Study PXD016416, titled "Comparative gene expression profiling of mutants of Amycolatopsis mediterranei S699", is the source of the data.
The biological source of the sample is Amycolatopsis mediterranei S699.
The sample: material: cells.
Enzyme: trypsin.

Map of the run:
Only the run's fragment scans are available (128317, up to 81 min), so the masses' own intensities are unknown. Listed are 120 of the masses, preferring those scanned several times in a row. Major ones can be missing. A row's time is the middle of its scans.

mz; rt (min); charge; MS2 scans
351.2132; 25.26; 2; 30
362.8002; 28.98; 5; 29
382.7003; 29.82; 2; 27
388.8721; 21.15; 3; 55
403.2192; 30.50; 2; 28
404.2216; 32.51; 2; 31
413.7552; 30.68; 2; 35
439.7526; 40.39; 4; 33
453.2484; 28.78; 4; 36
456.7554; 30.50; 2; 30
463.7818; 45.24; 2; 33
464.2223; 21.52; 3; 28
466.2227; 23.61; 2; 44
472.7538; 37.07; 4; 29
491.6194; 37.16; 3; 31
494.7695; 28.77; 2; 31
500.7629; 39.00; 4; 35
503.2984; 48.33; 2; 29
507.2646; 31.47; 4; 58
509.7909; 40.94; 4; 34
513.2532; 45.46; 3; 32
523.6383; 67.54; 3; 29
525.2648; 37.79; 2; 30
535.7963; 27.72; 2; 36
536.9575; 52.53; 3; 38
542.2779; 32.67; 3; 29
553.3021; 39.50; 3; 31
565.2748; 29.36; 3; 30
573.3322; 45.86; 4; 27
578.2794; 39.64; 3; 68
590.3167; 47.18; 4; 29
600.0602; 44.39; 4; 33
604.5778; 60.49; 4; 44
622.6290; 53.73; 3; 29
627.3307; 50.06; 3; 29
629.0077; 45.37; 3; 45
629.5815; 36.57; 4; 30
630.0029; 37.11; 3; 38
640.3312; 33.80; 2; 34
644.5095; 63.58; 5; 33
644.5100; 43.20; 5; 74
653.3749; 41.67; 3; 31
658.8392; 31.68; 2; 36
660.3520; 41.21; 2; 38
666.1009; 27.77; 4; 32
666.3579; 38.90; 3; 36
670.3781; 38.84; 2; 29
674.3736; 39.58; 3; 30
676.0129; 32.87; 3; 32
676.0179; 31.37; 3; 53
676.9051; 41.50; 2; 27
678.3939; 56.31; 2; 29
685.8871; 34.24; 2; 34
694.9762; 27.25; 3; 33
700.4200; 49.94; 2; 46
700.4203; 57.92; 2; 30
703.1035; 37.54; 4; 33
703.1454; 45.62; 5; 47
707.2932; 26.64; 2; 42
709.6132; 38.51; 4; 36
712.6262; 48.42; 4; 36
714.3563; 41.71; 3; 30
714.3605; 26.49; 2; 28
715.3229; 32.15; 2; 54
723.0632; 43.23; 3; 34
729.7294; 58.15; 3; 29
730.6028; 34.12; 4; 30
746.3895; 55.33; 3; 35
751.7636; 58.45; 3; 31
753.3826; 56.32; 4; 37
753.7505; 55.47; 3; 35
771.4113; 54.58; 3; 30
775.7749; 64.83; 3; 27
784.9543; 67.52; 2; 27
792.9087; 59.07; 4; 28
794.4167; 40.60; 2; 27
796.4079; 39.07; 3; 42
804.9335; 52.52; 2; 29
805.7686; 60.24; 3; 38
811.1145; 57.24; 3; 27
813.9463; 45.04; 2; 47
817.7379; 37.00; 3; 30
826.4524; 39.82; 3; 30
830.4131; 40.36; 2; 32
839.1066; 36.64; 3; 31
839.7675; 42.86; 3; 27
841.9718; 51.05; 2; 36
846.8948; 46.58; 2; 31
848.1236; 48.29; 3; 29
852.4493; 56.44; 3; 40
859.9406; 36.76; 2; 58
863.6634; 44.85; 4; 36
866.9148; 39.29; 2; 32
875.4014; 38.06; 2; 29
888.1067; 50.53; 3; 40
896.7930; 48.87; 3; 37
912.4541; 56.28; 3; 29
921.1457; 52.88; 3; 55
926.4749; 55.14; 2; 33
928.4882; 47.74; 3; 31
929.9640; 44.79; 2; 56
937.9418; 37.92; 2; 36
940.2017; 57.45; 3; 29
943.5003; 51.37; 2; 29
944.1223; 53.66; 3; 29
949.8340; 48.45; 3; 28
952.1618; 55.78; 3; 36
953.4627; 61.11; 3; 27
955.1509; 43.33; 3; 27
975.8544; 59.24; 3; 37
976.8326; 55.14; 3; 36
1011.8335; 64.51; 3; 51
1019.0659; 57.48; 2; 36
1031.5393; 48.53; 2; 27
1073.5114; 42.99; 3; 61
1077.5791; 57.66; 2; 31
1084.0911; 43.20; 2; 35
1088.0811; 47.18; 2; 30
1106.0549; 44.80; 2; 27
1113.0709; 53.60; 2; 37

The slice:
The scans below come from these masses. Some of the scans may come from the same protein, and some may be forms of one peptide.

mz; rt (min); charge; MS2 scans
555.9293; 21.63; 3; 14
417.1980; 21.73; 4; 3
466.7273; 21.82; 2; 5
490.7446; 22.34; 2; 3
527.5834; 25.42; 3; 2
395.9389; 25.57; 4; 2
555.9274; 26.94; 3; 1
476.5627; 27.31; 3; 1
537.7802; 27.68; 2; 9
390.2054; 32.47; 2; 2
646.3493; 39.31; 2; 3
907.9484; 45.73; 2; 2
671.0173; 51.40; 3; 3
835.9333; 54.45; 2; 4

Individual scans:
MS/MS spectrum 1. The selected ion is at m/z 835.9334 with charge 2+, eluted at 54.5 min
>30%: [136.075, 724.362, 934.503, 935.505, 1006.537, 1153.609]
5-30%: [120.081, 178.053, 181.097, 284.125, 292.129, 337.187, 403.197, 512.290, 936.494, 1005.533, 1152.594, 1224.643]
Marked peaks:
120.081  immonium F
136.075  immonium Y
284.125  PDA internal
292.129  YQ internal
512.290  y_4
724.362  y_6
934.503  y_8
1005.533  y_9
1152.594  y_10
Putative peptide: VGYQAFAPLPDAFFK
Posterior probability: 0.90
From: Oligopeptide/dipeptide ABC transporter periplasmic protein (RAM_42085, A0A9R0UDA5)

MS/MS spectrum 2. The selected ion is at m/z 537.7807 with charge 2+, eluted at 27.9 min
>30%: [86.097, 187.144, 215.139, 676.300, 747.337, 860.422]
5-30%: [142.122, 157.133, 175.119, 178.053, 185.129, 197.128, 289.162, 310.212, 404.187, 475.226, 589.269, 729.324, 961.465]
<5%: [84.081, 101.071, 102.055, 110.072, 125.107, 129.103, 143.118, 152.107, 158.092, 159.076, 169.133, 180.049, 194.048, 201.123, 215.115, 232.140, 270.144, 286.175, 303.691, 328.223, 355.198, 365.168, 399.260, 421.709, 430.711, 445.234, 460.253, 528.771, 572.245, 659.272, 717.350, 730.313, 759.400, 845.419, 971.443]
Marked peaks:
86.097  immonium L/I
157.133  IA-CO internal
158.092  y_1-NH3
159.076  AS internal
175.119  y_1
185.129  IA internal
187.144  a_2
197.128  b_2-H2O
215.115  y_2-NH3
215.139  b_2
232.140  y_2
286.175  TIA internal
289.162  y_3
310.212  b_3-H2O
328.223  b_3
365.168  y_8-H2O 2+
399.260  b_4
404.187  y_4
421.709  y_9-H2O 2+
430.711  y_9 2+
475.226  y_5
528.771  precursor-H2O 2+
572.245  y_6-NH3
589.269  y_6
659.272  y_7-NH3
676.300  y_7
729.324  y_8-H2O
730.313  y_8-NH3
747.337  y_8
860.422  y_9
961.465  y_10
Putative peptide: LTIASNADGGR
Posterior probability: 0.99
From: Oligopeptide/dipeptide ABC transporter periplasmic protein (RAM_42085, A0A9R0UDA5)

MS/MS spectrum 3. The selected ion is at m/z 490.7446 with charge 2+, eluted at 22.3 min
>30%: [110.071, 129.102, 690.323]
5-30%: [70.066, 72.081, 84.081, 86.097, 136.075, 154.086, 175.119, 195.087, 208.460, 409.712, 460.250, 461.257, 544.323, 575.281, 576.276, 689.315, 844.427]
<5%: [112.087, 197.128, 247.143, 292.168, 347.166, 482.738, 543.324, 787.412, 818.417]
Marked peaks:
84.081  immonium K-NH3
86.097  immonium L/I
112.087  immonium R-NH3
136.075  immonium Y
175.119  y_1
292.168  b_2
347.166  y_3
460.250  y_4
575.281  y_5
689.315  y_6
Putative peptide: YKNDLGDR
Posterior probability: 0.99
From: Oligopeptide/dipeptide ABC transporter periplasmic protein (RAM_42085, A0A9R0UDA5)

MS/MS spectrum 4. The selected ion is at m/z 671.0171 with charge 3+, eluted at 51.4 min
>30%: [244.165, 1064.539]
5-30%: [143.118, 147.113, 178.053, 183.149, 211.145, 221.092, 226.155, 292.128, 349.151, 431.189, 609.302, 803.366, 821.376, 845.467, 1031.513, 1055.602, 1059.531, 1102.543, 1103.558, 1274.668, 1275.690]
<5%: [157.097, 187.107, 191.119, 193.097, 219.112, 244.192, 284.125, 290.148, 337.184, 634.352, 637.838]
Marked peaks:
147.113  y_1
157.097  b_2
183.149  PL-CO internal
191.119  AF-CO internal
193.097  GY-CO internal
211.145  PL internal
219.112  AF internal
221.092  GY internal
226.155  y_2-H2O
244.165  y_2
284.125  PDA internal
290.148  AFA internal
292.128  YQ internal
349.151  GYQ internal
431.189  b_4-NH3
634.352  y_5
637.838  y_11 2+
1064.539  y_9
1274.668  y_11
Putative peptide: VGYQAFAPLPDAFFKDPK
Posterior probability: 0.90
From: Oligopeptide/dipeptide ABC transporter periplasmic protein (RAM_42085, A0A9R0UDA5)

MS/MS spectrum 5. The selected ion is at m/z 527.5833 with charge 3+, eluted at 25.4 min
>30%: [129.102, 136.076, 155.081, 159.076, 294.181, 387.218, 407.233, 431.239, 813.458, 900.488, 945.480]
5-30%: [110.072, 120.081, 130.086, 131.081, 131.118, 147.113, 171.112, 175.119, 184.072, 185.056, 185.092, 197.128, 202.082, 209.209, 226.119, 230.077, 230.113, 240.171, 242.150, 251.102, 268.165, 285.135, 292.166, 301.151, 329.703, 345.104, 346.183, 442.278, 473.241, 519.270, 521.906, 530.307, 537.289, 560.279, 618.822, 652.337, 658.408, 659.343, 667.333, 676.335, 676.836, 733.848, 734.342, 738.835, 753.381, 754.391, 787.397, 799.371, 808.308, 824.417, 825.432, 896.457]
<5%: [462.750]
Marked peaks:
110.072  immonium H
120.081  immonium F
129.102  y_1-H2O
130.086  y_1-NH3
136.076  immonium Y
147.113  y_1
202.082  a_2
230.077  b_2
294.181  y_2
301.151  KGD internal
329.703  y_5 2+
345.104  b_3
387.218  y_6 2+
431.239  y_3
473.241  y_8 2+
521.906  precursor-NH3 3+
530.307  y_4
537.289  y_9 2+
618.822  y_10 2+
658.408  y_5
667.333  y_11-H2O 2+
676.335  y_11 2+
676.836  y_11 2+ iso1
733.848  y_12 2+
734.342  y_12 2+ iso1
808.308  b_7
945.480  y_8
Putative peptide: NDDYKGDDKVHFK
Posterior probability: 0.99
From: Oligopeptide/dipeptide ABC transporter periplasmic protein (RAM_42085, A0A9R0UDA5)

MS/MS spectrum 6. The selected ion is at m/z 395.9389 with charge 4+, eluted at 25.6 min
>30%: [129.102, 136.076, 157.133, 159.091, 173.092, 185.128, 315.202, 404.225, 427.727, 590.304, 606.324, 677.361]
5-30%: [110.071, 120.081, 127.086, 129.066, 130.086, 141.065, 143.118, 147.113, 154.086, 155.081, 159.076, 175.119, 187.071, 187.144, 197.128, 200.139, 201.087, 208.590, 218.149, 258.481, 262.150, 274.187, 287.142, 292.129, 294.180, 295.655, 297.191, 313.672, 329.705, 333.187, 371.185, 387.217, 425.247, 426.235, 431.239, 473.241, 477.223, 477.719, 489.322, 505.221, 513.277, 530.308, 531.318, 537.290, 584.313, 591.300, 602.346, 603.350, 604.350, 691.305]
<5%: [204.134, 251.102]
Same neutral mass as scan 5, in a different charge state and at about the same time. Recurring here: that scan's y_1, y_2, y_3, y_4, y_5 2+, y_6 2+, y_8 2+ and y_9 2+.
Marked peaks:
110.071  immonium H
120.081  immonium F
129.102  y_1-H2O
130.086  y_1-NH3
136.076  immonium Y
147.113  y_1
258.481  y_6 3+
294.180  y_2
329.705  y_5 2+
387.217  y_6 2+
431.239  y_3
473.241  y_8 2+
513.277  y_4-NH3
530.308  y_4
537.290  y_9 2+
Putative peptide: NDDYKGDDKVHFK
Posterior probability: 0.90
From: Oligopeptide/dipeptide ABC transporter periplasmic protein (RAM_42085, A0A9R0UDA5)

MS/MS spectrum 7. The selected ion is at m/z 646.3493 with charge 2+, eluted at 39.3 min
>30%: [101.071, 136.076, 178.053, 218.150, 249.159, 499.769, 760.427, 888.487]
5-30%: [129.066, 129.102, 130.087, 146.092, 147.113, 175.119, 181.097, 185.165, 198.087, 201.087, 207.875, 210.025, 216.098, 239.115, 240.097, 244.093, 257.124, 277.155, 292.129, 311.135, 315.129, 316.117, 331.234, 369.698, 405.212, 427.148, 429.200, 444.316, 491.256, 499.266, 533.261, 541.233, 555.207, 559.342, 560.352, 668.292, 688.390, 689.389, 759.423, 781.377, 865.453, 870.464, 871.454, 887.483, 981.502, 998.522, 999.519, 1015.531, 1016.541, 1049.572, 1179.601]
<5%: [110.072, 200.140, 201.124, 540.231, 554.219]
Marked peaks:
101.071  immonium Q
129.102  y_1-H2O
130.087  y_1-NH3
136.076  immonium Y
147.113  y_1
200.140  y_2-H2O
201.087  AE internal
201.124  y_2-NH3
218.150  y_2
249.159  a_2
257.124  QQ internal
277.155  b_2
292.129  YQ internal
331.234  y_3
405.212  b_3
429.200  AEDL internal
444.316  y_4
499.266  y_9-H2O 2+
559.342  y_5
688.390  y_6
759.423  y_7
870.464  y_8-NH3
887.483  y_8
998.522  y_9-NH3
1015.531  y_9
Putative peptide: LYQQAEDLIAK
Posterior probability: 0.99
From: Oligopeptide/dipeptide ABC transporter periplasmic protein (RAM_42085, A0A9R0UDA5)

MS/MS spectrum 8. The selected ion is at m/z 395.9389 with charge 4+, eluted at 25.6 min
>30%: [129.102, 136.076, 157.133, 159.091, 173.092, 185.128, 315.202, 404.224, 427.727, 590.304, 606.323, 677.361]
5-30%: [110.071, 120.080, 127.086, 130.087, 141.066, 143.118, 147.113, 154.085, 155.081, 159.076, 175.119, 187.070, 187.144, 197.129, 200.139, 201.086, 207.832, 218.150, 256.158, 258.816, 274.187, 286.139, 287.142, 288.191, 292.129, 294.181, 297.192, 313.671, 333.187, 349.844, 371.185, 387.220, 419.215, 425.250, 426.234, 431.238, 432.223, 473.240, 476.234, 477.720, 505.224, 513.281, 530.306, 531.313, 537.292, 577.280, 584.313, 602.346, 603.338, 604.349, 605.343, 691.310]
The same precursor as scan 6 and at about the same time. The peaks in common include scan 6's y_1, y_2, y_3, y_4, y_6 2+, y_8 2+ and y_9 2+.
Marked peaks:
110.071  immonium H
120.080  immonium F
129.102  y_1-H2O
130.087  y_1-NH3
136.076  immonium Y
147.113  y_1
294.181  y_2
387.220  y_6 2+
431.238  y_3
473.240  y_8 2+
513.281  y_4-NH3
530.306  y_4
537.292  y_9 2+
Putative peptide: NDDYKGDDKVHFK
Posterior probability: 0.90
From: Oligopeptide/dipeptide ABC transporter periplasmic protein (RAM_42085, A0A9R0UDA5)

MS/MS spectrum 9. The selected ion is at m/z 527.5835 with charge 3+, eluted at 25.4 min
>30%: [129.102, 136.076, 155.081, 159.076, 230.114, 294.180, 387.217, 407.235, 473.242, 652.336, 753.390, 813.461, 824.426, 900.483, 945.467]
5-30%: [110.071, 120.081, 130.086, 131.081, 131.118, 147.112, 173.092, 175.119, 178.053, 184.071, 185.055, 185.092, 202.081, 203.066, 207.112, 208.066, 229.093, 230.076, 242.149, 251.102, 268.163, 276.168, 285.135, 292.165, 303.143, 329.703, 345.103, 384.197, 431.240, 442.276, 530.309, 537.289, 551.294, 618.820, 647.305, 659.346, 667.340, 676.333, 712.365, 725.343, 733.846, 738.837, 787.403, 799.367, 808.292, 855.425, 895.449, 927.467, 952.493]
The same precursor as scan 5 and at about the same time. The peaks in common include scan 5's y_5 2+, y_6 2+, y_8, y_8 2+, y_9 2+, y_10 2+, y_11 2+ and y_12 2+.
Marked peaks:
110.071  immonium H
120.081  immonium F
129.102  y_1-H2O
130.086  y_1-NH3
136.076  immonium Y
147.112  y_1
202.081  a_2
230.076  b_2
276.168  y_2-H2O
294.180  y_2
329.703  y_5 2+
345.103  b_3
387.217  y_6 2+
431.240  y_3
473.242  y_8 2+
530.309  y_4
537.289  y_9 2+
618.820  y_10 2+
676.333  y_11 2+
733.846  y_12 2+
927.467  y_8-H2O
945.467  y_8
Putative peptide: NDDYKGDDKVHFK
Posterior probability: 0.99
From: Oligopeptide/dipeptide ABC transporter periplasmic protein (RAM_42085, A0A9R0UDA5)

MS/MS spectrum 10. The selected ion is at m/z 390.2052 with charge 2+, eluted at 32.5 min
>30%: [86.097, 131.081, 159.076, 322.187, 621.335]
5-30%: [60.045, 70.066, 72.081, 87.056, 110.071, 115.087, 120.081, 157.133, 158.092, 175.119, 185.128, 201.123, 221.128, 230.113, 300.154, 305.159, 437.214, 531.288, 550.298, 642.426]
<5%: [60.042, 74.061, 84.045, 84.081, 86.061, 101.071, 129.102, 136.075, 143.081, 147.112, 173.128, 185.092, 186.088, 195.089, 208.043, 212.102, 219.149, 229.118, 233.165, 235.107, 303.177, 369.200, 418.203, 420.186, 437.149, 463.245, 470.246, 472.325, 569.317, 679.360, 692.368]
Marked peaks:
60.045  a_1
86.097  immonium L/I
115.087  AA-CO internal
120.081  immonium F
131.081  a_2
143.081  AA internal
158.092  y_1-NH3
159.076  b_2
175.119  y_1
201.123  LD-CO internal
212.102  b_3-H2O
229.118  LD internal
230.113  b_3
305.159  y_2-NH3
322.187  y_2
420.186  y_3-NH3
437.214  y_3
550.298  y_4
621.335  y_5
692.368  y_6
Putative peptide: SAALDFR
Posterior probability: 0.99
From: Oligopeptide/dipeptide ABC transporter periplasmic protein (RAM_42085, A0A9R0UDA5)
Another precursor seems to contribute: LADLANVTGHR/3 at m/z 389.55, with b_2 185.128, b_3 300.154, y_3 369.200, y_4 470.246, y_5 569.317

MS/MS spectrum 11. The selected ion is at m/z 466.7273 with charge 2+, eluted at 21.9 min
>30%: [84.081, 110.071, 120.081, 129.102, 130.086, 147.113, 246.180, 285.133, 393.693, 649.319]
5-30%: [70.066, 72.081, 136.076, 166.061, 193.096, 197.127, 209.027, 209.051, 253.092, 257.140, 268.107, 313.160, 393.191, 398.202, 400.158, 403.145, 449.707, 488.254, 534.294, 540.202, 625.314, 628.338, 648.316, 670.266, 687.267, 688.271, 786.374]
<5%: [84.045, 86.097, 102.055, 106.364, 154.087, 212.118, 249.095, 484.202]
Marked peaks:
72.081  immonium V
84.045  immonium E-H2O
84.081  immonium K-NH3
102.055  immonium E
110.071  immonium H
120.081  immonium F
129.102  y_1-H2O
130.086  y_1-NH3
147.113  y_1
246.180  y_2
253.092  HD internal
257.140  a_2
285.133  b_2
393.191  y_7 2+
400.158  b_3
403.145  DGTE internal
648.316  y_6
687.267  b_6
Putative peptide: FHDGTEVK
Posterior probability: 0.99
From: Oligopeptide/dipeptide ABC transporter periplasmic protein (RAM_42085, A0A9R0UDA5)

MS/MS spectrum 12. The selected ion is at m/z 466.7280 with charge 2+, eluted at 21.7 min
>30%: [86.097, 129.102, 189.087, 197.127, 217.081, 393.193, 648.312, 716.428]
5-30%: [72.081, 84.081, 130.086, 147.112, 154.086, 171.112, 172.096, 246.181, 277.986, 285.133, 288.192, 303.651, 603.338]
Same precursor as scan 11 and at about the same time. Recurring here: that scan's b_2, y_1, y_2, y_6 and y_7 2+.
Marked peaks:
72.081  immonium V
84.081  immonium K-NH3
129.102  y_1-H2O
130.086  y_1-NH3
147.112  y_1
246.181  y_2
285.133  b_2
393.193  y_7 2+
648.312  y_6
Putative peptide: FHDGTEVK
Posterior probability: 0.99
From: Oligopeptide/dipeptide ABC transporter periplasmic protein (RAM_42085, A0A9R0UDA5)

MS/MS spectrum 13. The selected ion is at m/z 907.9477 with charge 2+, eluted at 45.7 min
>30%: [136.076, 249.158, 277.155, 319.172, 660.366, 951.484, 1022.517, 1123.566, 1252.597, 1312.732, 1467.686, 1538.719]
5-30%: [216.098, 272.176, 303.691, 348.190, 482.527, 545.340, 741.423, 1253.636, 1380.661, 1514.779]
Marked peaks:
136.076  immonium Y
216.098  SQ internal
249.158  a_2
277.155  b_2
319.172  y_3
348.190  b_3
545.340  y_5
660.366  y_6
951.484  y_8
1022.517  y_9
1123.566  y_10
1252.597  y_11
1380.661  y_12
1467.686  y_13
1538.719  y_14
Putative peptide: IYASQETAYQDLLSGR
Posterior probability: 0.99
From: Oligopeptide/dipeptide ABC transporter periplasmic protein (RAM_42085, A0A9R0UDA5)

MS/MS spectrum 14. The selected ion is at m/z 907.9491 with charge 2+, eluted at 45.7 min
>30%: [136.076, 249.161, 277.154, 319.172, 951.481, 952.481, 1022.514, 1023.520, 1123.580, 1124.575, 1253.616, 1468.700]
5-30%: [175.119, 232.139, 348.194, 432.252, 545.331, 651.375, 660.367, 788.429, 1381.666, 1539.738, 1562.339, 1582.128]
The same precursor as scan 13 and at about the same time. Recurring here: scan 13's b_2, b_3, y_3, y_5, y_6, y_8, y_9 and y_10.
Marked peaks:
136.076  immonium Y
175.119  y_1
232.139  y_2
249.161  a_2
277.154  b_2
319.172  y_3
348.194  b_3
432.252  y_4
545.331  y_5
660.367  y_6
788.429  y_7
951.481  y_8
952.481  y_8 iso1
1022.514  y_9
1023.520  y_9 iso1
1123.580  y_10
Putative peptide: IYASQETAYQDLLSGR
Posterior probability: 0.99
From: Oligopeptide/dipeptide ABC transporter periplasmic protein (RAM_42085, A0A9R0UDA5)

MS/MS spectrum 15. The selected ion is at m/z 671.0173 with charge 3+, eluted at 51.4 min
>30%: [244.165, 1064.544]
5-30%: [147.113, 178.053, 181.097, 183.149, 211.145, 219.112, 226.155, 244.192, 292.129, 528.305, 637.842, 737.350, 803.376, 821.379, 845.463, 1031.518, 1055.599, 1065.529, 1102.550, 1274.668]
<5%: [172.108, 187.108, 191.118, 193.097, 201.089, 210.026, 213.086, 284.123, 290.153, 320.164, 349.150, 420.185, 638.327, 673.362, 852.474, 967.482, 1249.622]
The same precursor as scan 4 and at about the same time. Shared peaks include scan 4's y_1, y_2, y_9, y_11 and y_11 2+.
Marked peaks:
147.113  y_1
183.149  PL-CO internal
191.118  AF-CO internal
211.145  PL internal
213.086  PD internal
219.112  AF internal
226.155  y_2-H2O
244.165  y_2
284.123  PDA internal
292.129  YQ internal
320.164  b_3
349.150  GYQ internal
420.185  GYQA internal
637.842  y_11 2+
673.362  y_12 2+
737.350  b_7
852.474  y_7
967.482  y_8
1064.544  y_9
1274.668  y_11
Putative peptide: VGYQAFAPLPDAFFKDPK
Posterior probability: 0.90
From: Oligopeptide/dipeptide ABC transporter periplasmic protein (RAM_42085, A0A9R0UDA5)

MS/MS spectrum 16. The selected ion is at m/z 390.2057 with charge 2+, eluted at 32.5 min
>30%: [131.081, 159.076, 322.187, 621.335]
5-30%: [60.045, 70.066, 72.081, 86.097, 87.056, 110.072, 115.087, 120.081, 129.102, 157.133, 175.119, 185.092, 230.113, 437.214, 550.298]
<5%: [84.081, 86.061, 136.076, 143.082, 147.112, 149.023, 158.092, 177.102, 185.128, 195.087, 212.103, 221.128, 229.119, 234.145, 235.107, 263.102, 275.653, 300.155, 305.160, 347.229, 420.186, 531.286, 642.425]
Same precursor as scan 10 and at about the same time. Recurring here: that scan's b_2, b_3, y_1, y_2, y_3, y_4 and y_5.
Marked peaks:
60.045  a_1
86.097  immonium L/I
115.087  AA-CO internal
120.081  immonium F
131.081  a_2
143.082  AA internal
157.133  AL-CO internal
158.092  y_1-NH3
159.076  b_2
175.119  y_1
185.128  AL internal
212.103  b_3-H2O
229.119  LD internal
230.113  b_3
235.107  DF-CO internal
263.102  DF internal
275.653  y_4 2+
300.155  ALD internal
305.160  y_2-NH3
322.187  y_2
420.186  y_3-NH3
437.214  y_3
550.298  y_4
621.335  y_5
Putative peptide: SAALDFR
Posterior probability: 0.99
From: Oligopeptide/dipeptide ABC transporter periplasmic protein (RAM_42085, A0A9R0UDA5)

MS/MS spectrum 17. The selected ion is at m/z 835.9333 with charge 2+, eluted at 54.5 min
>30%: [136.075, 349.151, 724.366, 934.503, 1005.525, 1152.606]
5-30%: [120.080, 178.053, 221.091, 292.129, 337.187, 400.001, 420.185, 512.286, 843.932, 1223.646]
Same precursor as scan 1 and at about the same time. Shared peaks include that scan's y_4, y_6, y_8 and y_10.
Marked peaks:
120.080  immonium F
136.075  immonium Y
221.091  GY internal
292.129  YQ internal
349.151  GYQ internal
420.185  GYQA internal
512.286  y_4
724.366  y_6
934.503  y_8
1152.606  y_10
1223.646  y_11
Putative peptide: VGYQAFAPLPDAFFK
Posterior probability: 0.90
From: Oligopeptide/dipeptide ABC transporter periplasmic protein (RAM_42085, A0A9R0UDA5)

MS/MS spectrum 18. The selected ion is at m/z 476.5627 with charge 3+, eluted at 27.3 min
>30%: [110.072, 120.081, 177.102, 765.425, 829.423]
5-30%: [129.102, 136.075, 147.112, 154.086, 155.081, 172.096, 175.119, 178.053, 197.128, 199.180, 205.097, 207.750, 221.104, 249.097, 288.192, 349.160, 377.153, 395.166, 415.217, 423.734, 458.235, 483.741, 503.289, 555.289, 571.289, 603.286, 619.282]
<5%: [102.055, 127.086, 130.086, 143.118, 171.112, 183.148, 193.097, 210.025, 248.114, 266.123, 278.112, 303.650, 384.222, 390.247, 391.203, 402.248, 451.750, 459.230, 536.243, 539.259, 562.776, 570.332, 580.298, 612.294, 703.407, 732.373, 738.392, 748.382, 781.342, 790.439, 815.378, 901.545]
Marked peaks:
102.055  immonium E
110.072  immonium H
120.081  immonium F
127.086  GP-CO internal
129.102  y_1-H2O
130.086  y_1-NH3
143.118  IG-CO internal
147.112  y_1
155.081  GP internal
171.112  IG internal
177.102  a_2
205.097  b_2
266.123  QH internal
384.222  y_4-CH4SO
391.203  y_3
395.166  EQH internal
415.217  y_8 2+
483.741  y_9 2+
539.259  y_10-NH3 2+
555.289  y_6-CH4SO
580.298  y_11-CH4SO 2+
603.286  y_11-H2O 2+
612.294  y_11 2+
619.282  y_6
732.373  y_7
765.425  y_8-CH4SO
829.423  y_8
Putative peptide: GFEQHPIGNGPM[Oxidation]K
Posterior probability: 0.99
From: Oligopeptide/dipeptide ABC transporter periplasmic protein (RAM_42085, A0A9R0UDA5)
Another precursor seems to contribute: YSTVTGVAR/2 at m/z 477.26, with y_1 175.119, y_4 402.248, y_5 503.289, y_7 703.407, y_8 790.439

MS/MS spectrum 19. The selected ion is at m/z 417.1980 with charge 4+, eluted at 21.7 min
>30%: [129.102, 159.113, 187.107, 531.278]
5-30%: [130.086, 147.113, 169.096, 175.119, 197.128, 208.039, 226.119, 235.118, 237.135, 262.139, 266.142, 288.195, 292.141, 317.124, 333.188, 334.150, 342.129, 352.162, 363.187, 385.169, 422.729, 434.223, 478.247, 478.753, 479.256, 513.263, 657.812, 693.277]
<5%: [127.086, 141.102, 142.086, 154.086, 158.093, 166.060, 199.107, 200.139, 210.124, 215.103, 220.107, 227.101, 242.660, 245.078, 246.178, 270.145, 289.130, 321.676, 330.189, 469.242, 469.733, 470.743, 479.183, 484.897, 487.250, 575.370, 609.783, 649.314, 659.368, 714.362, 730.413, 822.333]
Marked peaks:
129.102  y_1-H2O
130.086  y_1-NH3
141.102  PA-CO internal
147.113  y_1
169.096  PA internal
187.107  a_2
199.107  PE-CO internal
200.139  AK internal
215.103  b_2
227.101  PE internal
235.118  HP internal
237.135  VH internal
245.078  ED internal
262.139  y_2
266.142  y_5 2+
270.145  PAT internal
321.676  y_6-NH3 2+
330.189  y_6 2+
334.150  b_3-H2O
342.129  PED internal
352.162  b_3
363.187  y_3
385.169  PATD internal
422.729  y_8 2+
434.223  y_4
478.247  y_9-H2O 2+
487.250  y_9 2+
513.263  y_5-H2O
531.278  y_5
657.812  y_12 2+
659.368  y_6
693.277  b_6
730.413  y_7
822.333  b_7
Putative peptide: DVHPEDENAKPATDK
Posterior probability: 0.99
From: Oligopeptide/dipeptide ABC transporter periplasmic protein (RAM_42085, A0A9R0UDA5)

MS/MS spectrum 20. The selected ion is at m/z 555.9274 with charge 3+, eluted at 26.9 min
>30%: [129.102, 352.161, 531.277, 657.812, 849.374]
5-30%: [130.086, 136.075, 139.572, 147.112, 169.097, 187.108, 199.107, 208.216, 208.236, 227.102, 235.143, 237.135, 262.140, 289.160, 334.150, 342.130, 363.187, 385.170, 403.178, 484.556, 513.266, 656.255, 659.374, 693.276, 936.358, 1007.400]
The same neutral mass as scan 19, at another charge, but 5 min later. Recurring here: scan 19's b_3, b_6, y_1, y_2, y_3, y_5, y_6 and y_12 2+.
Marked peaks:
129.102  y_1-H2O
130.086  y_1-NH3
147.112  y_1
169.097  PA internal
187.108  a_2
199.107  PE-CO internal
227.102  PE internal
237.135  VH internal
262.140  y_2
334.150  b_3-H2O
342.130  PED internal
352.161  b_3
363.187  y_3
385.170  PATD internal
513.266  y_5-H2O
531.277  y_5
656.255  PEDENA internal
657.812  y_12 2+
659.374  y_6
693.276  b_6
936.358  b_8
1007.400  b_9
Putative peptide: DVHPEDENAKPATDK
Posterior probability: 0.99
From: Oligopeptide/dipeptide ABC transporter periplasmic protein (RAM_42085, A0A9R0UDA5)

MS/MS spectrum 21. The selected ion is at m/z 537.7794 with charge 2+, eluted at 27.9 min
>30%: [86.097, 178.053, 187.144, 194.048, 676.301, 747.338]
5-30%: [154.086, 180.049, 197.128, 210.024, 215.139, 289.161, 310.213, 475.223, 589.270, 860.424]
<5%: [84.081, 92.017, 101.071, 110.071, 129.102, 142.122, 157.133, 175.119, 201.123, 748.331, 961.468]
The same precursor as scan 2 and at about the same time. Recurring here: that scan's y_1, y_3, y_5, y_6, y_7, y_8, y_9 and y_10.
Marked peaks:
86.097  immonium L/I
175.119  y_1
187.144  a_2
197.128  b_2-H2O
215.139  b_2
289.161  y_3
310.213  b_3-H2O
475.223  y_5
589.270  y_6
676.301  y_7
747.338  y_8
860.424  y_9
961.468  y_10
Putative peptide: LTIASNADGGR
Posterior probability: 0.99
From: Oligopeptide/dipeptide ABC transporter periplasmic protein (RAM_42085, A0A9R0UDA5)

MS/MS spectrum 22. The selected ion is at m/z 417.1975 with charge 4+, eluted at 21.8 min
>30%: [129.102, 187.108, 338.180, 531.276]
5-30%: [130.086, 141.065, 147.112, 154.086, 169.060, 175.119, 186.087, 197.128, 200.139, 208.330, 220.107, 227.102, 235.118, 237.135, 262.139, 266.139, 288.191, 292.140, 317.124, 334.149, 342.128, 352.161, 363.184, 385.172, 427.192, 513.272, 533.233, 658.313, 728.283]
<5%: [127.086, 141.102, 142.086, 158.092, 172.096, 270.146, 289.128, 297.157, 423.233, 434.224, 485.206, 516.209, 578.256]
Same neutral mass as scan 20, at another charge, but 5 min earlier. Recurring here: scan 20's b_3, y_1, y_2, y_3 and y_5.
Marked peaks:
129.102  y_1-H2O
130.086  y_1-NH3
147.112  y_1
187.108  a_2
262.139  y_2
266.139  y_5 2+
270.146  PAT internal
334.149  b_3-H2O
342.128  PED internal
352.161  b_3
363.184  y_3
385.172  PATD internal
434.224  y_4
531.276  y_5
578.256  b_5
Putative peptide: DVHPEDENAKPATDK
Posterior probability: 0.99
From: Oligopeptide/dipeptide ABC transporter periplasmic protein (RAM_42085, A0A9R0UDA5)

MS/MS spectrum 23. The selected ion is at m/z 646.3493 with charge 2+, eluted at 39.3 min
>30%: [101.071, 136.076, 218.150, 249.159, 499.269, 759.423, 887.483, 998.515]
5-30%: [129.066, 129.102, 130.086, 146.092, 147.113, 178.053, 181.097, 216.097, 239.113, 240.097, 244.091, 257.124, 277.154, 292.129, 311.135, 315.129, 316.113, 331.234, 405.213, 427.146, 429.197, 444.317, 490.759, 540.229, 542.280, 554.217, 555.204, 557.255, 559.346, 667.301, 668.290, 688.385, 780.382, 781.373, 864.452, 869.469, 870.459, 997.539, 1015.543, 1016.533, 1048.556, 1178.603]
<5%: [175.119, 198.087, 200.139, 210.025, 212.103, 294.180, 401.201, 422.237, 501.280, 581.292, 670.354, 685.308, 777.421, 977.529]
Same precursor as scan 7 and at about the same time. Shared peaks include that scan's y_2, y_3, y_4, y_5, y_6, y_7, y_8 and y_9.
Marked peaks:
101.071  immonium Q
129.102  y_1-H2O
130.086  y_1-NH3
136.076  immonium Y
147.113  y_1
200.139  y_2-H2O
218.150  y_2
249.159  a_2
257.124  QQ internal
277.154  b_2
292.129  YQ internal
316.113  AED internal
331.234  y_3
405.213  b_3
429.197  AEDL internal
444.317  y_4
499.269  y_9-H2O 2+
559.346  y_5
581.292  y_10-NH3 2+
688.385  y_6
759.423  y_7
869.469  y_8-H2O
870.459  y_8-NH3
887.483  y_8
998.515  y_9-NH3
1015.543  y_9
1178.603  y_10
Putative peptide: LYQQAEDLIAK
Posterior probability: 0.99
From: Oligopeptide/dipeptide ABC transporter periplasmic protein (RAM_42085, A0A9R0UDA5)

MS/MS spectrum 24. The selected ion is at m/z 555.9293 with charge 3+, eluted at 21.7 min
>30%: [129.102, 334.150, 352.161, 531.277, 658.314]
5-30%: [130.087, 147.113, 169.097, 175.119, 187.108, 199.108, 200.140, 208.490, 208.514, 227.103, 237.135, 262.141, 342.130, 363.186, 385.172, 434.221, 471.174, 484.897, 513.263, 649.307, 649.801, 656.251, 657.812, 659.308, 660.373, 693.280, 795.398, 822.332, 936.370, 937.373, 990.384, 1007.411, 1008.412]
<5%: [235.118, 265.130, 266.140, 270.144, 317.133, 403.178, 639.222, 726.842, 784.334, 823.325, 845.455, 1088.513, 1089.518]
The same neutral mass as scan 19, in a different charge state and at about the same time. The peaks in common include scan 19's b_7, y_1, y_2, y_3, y_4, y_5, y_5 2+ and y_12 2+.
Marked peaks:
129.102  y_1-H2O
130.087  y_1-NH3
147.113  y_1
169.097  PA internal
187.108  a_2
199.108  PE-CO internal
200.140  AK internal
227.103  PE internal
235.118  HP internal
237.135  VH internal
262.141  y_2
266.140  y_5 2+
270.144  PAT internal
334.150  b_3-H2O
342.130  PED internal
352.161  b_3
363.186  y_3
385.172  PATD internal
434.221  y_4
471.174  PEDE internal
513.263  y_5-H2O
531.277  y_5
649.307  y_12-NH3 2+
656.251  PEDENA internal
657.812  y_12 2+
693.280  b_6
822.332  b_7
936.370  b_8
990.384  b_9-NH3
1007.411  b_9
1008.412  b_9 iso1
1088.513  y_10
1089.518  y_10 iso1
Putative peptide: DVHPEDENAKPATDK
Posterior probability: 0.99
From: Oligopeptide/dipeptide ABC transporter periplasmic protein (RAM_42085, A0A9R0UDA5)

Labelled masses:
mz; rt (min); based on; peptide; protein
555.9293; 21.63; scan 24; DVHPEDENAKPATDK; Oligopeptide/dipeptide ABC transporter periplasmic protein (A0A9R0UDA5)
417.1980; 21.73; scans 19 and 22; DVHPEDENAKPATDK; Oligopeptide/dipeptide ABC transporter periplasmic protein (A0A9R0UDA5)
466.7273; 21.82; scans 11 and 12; FHDGTEVK; Oligopeptide/dipeptide ABC transporter periplasmic protein (A0A9R0UDA5)
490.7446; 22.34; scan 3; YKNDLGDR; Oligopeptide/dipeptide ABC transporter periplasmic protein (A0A9R0UDA5)
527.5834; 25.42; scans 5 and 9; NDDYKGDDKVHFK; Oligopeptide/dipeptide ABC transporter periplasmic protein (A0A9R0UDA5)
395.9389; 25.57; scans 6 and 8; NDDYKGDDKVHFK; Oligopeptide/dipeptide ABC transporter periplasmic protein (A0A9R0UDA5)
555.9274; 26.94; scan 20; DVHPEDENAKPATDK; Oligopeptide/dipeptide ABC transporter periplasmic protein (A0A9R0UDA5)
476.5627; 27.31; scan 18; GFEQHPIGNGPM[Oxidation]K; Oligopeptide/dipeptide ABC transporter periplasmic protein (A0A9R0UDA5)
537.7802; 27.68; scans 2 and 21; LTIASNADGGR; Oligopeptide/dipeptide ABC transporter periplasmic protein (A0A9R0UDA5)
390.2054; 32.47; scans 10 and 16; SAALDFR; Oligopeptide/dipeptide ABC transporter periplasmic protein (A0A9R0UDA5)
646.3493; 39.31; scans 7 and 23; LYQQAEDLIAK; Oligopeptide/dipeptide ABC transporter periplasmic protein (A0A9R0UDA5)
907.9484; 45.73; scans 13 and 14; IYASQETAYQDLLSGR; Oligopeptide/dipeptide ABC transporter periplasmic protein (A0A9R0UDA5)
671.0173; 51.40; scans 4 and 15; VGYQAFAPLPDAFFKDPK; Oligopeptide/dipeptide ABC transporter periplasmic protein (A0A9R0UDA5)
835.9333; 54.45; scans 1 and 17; VGYQAFAPLPDAFFK; Oligopeptide/dipeptide ABC transporter periplasmic protein (A0A9R0UDA5)

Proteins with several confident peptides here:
- Scans 1, 2, 3, 4, 5, 6, 7, 8, 9, 10, 11, 12, 13, 14, 15, 16, 17, 18, 19, 20, 21, 22, 23 and 24: 11 peptides of Oligopeptide/dipeptide ABC transporter periplasmic protein (RAM_42085, A0A9R0UDA5). These scans cover residues 99-106, 138-152, 179-209, 224-236, 242-257, 274-281, 371-381, 478-488 and 510-516 of its 529 residues.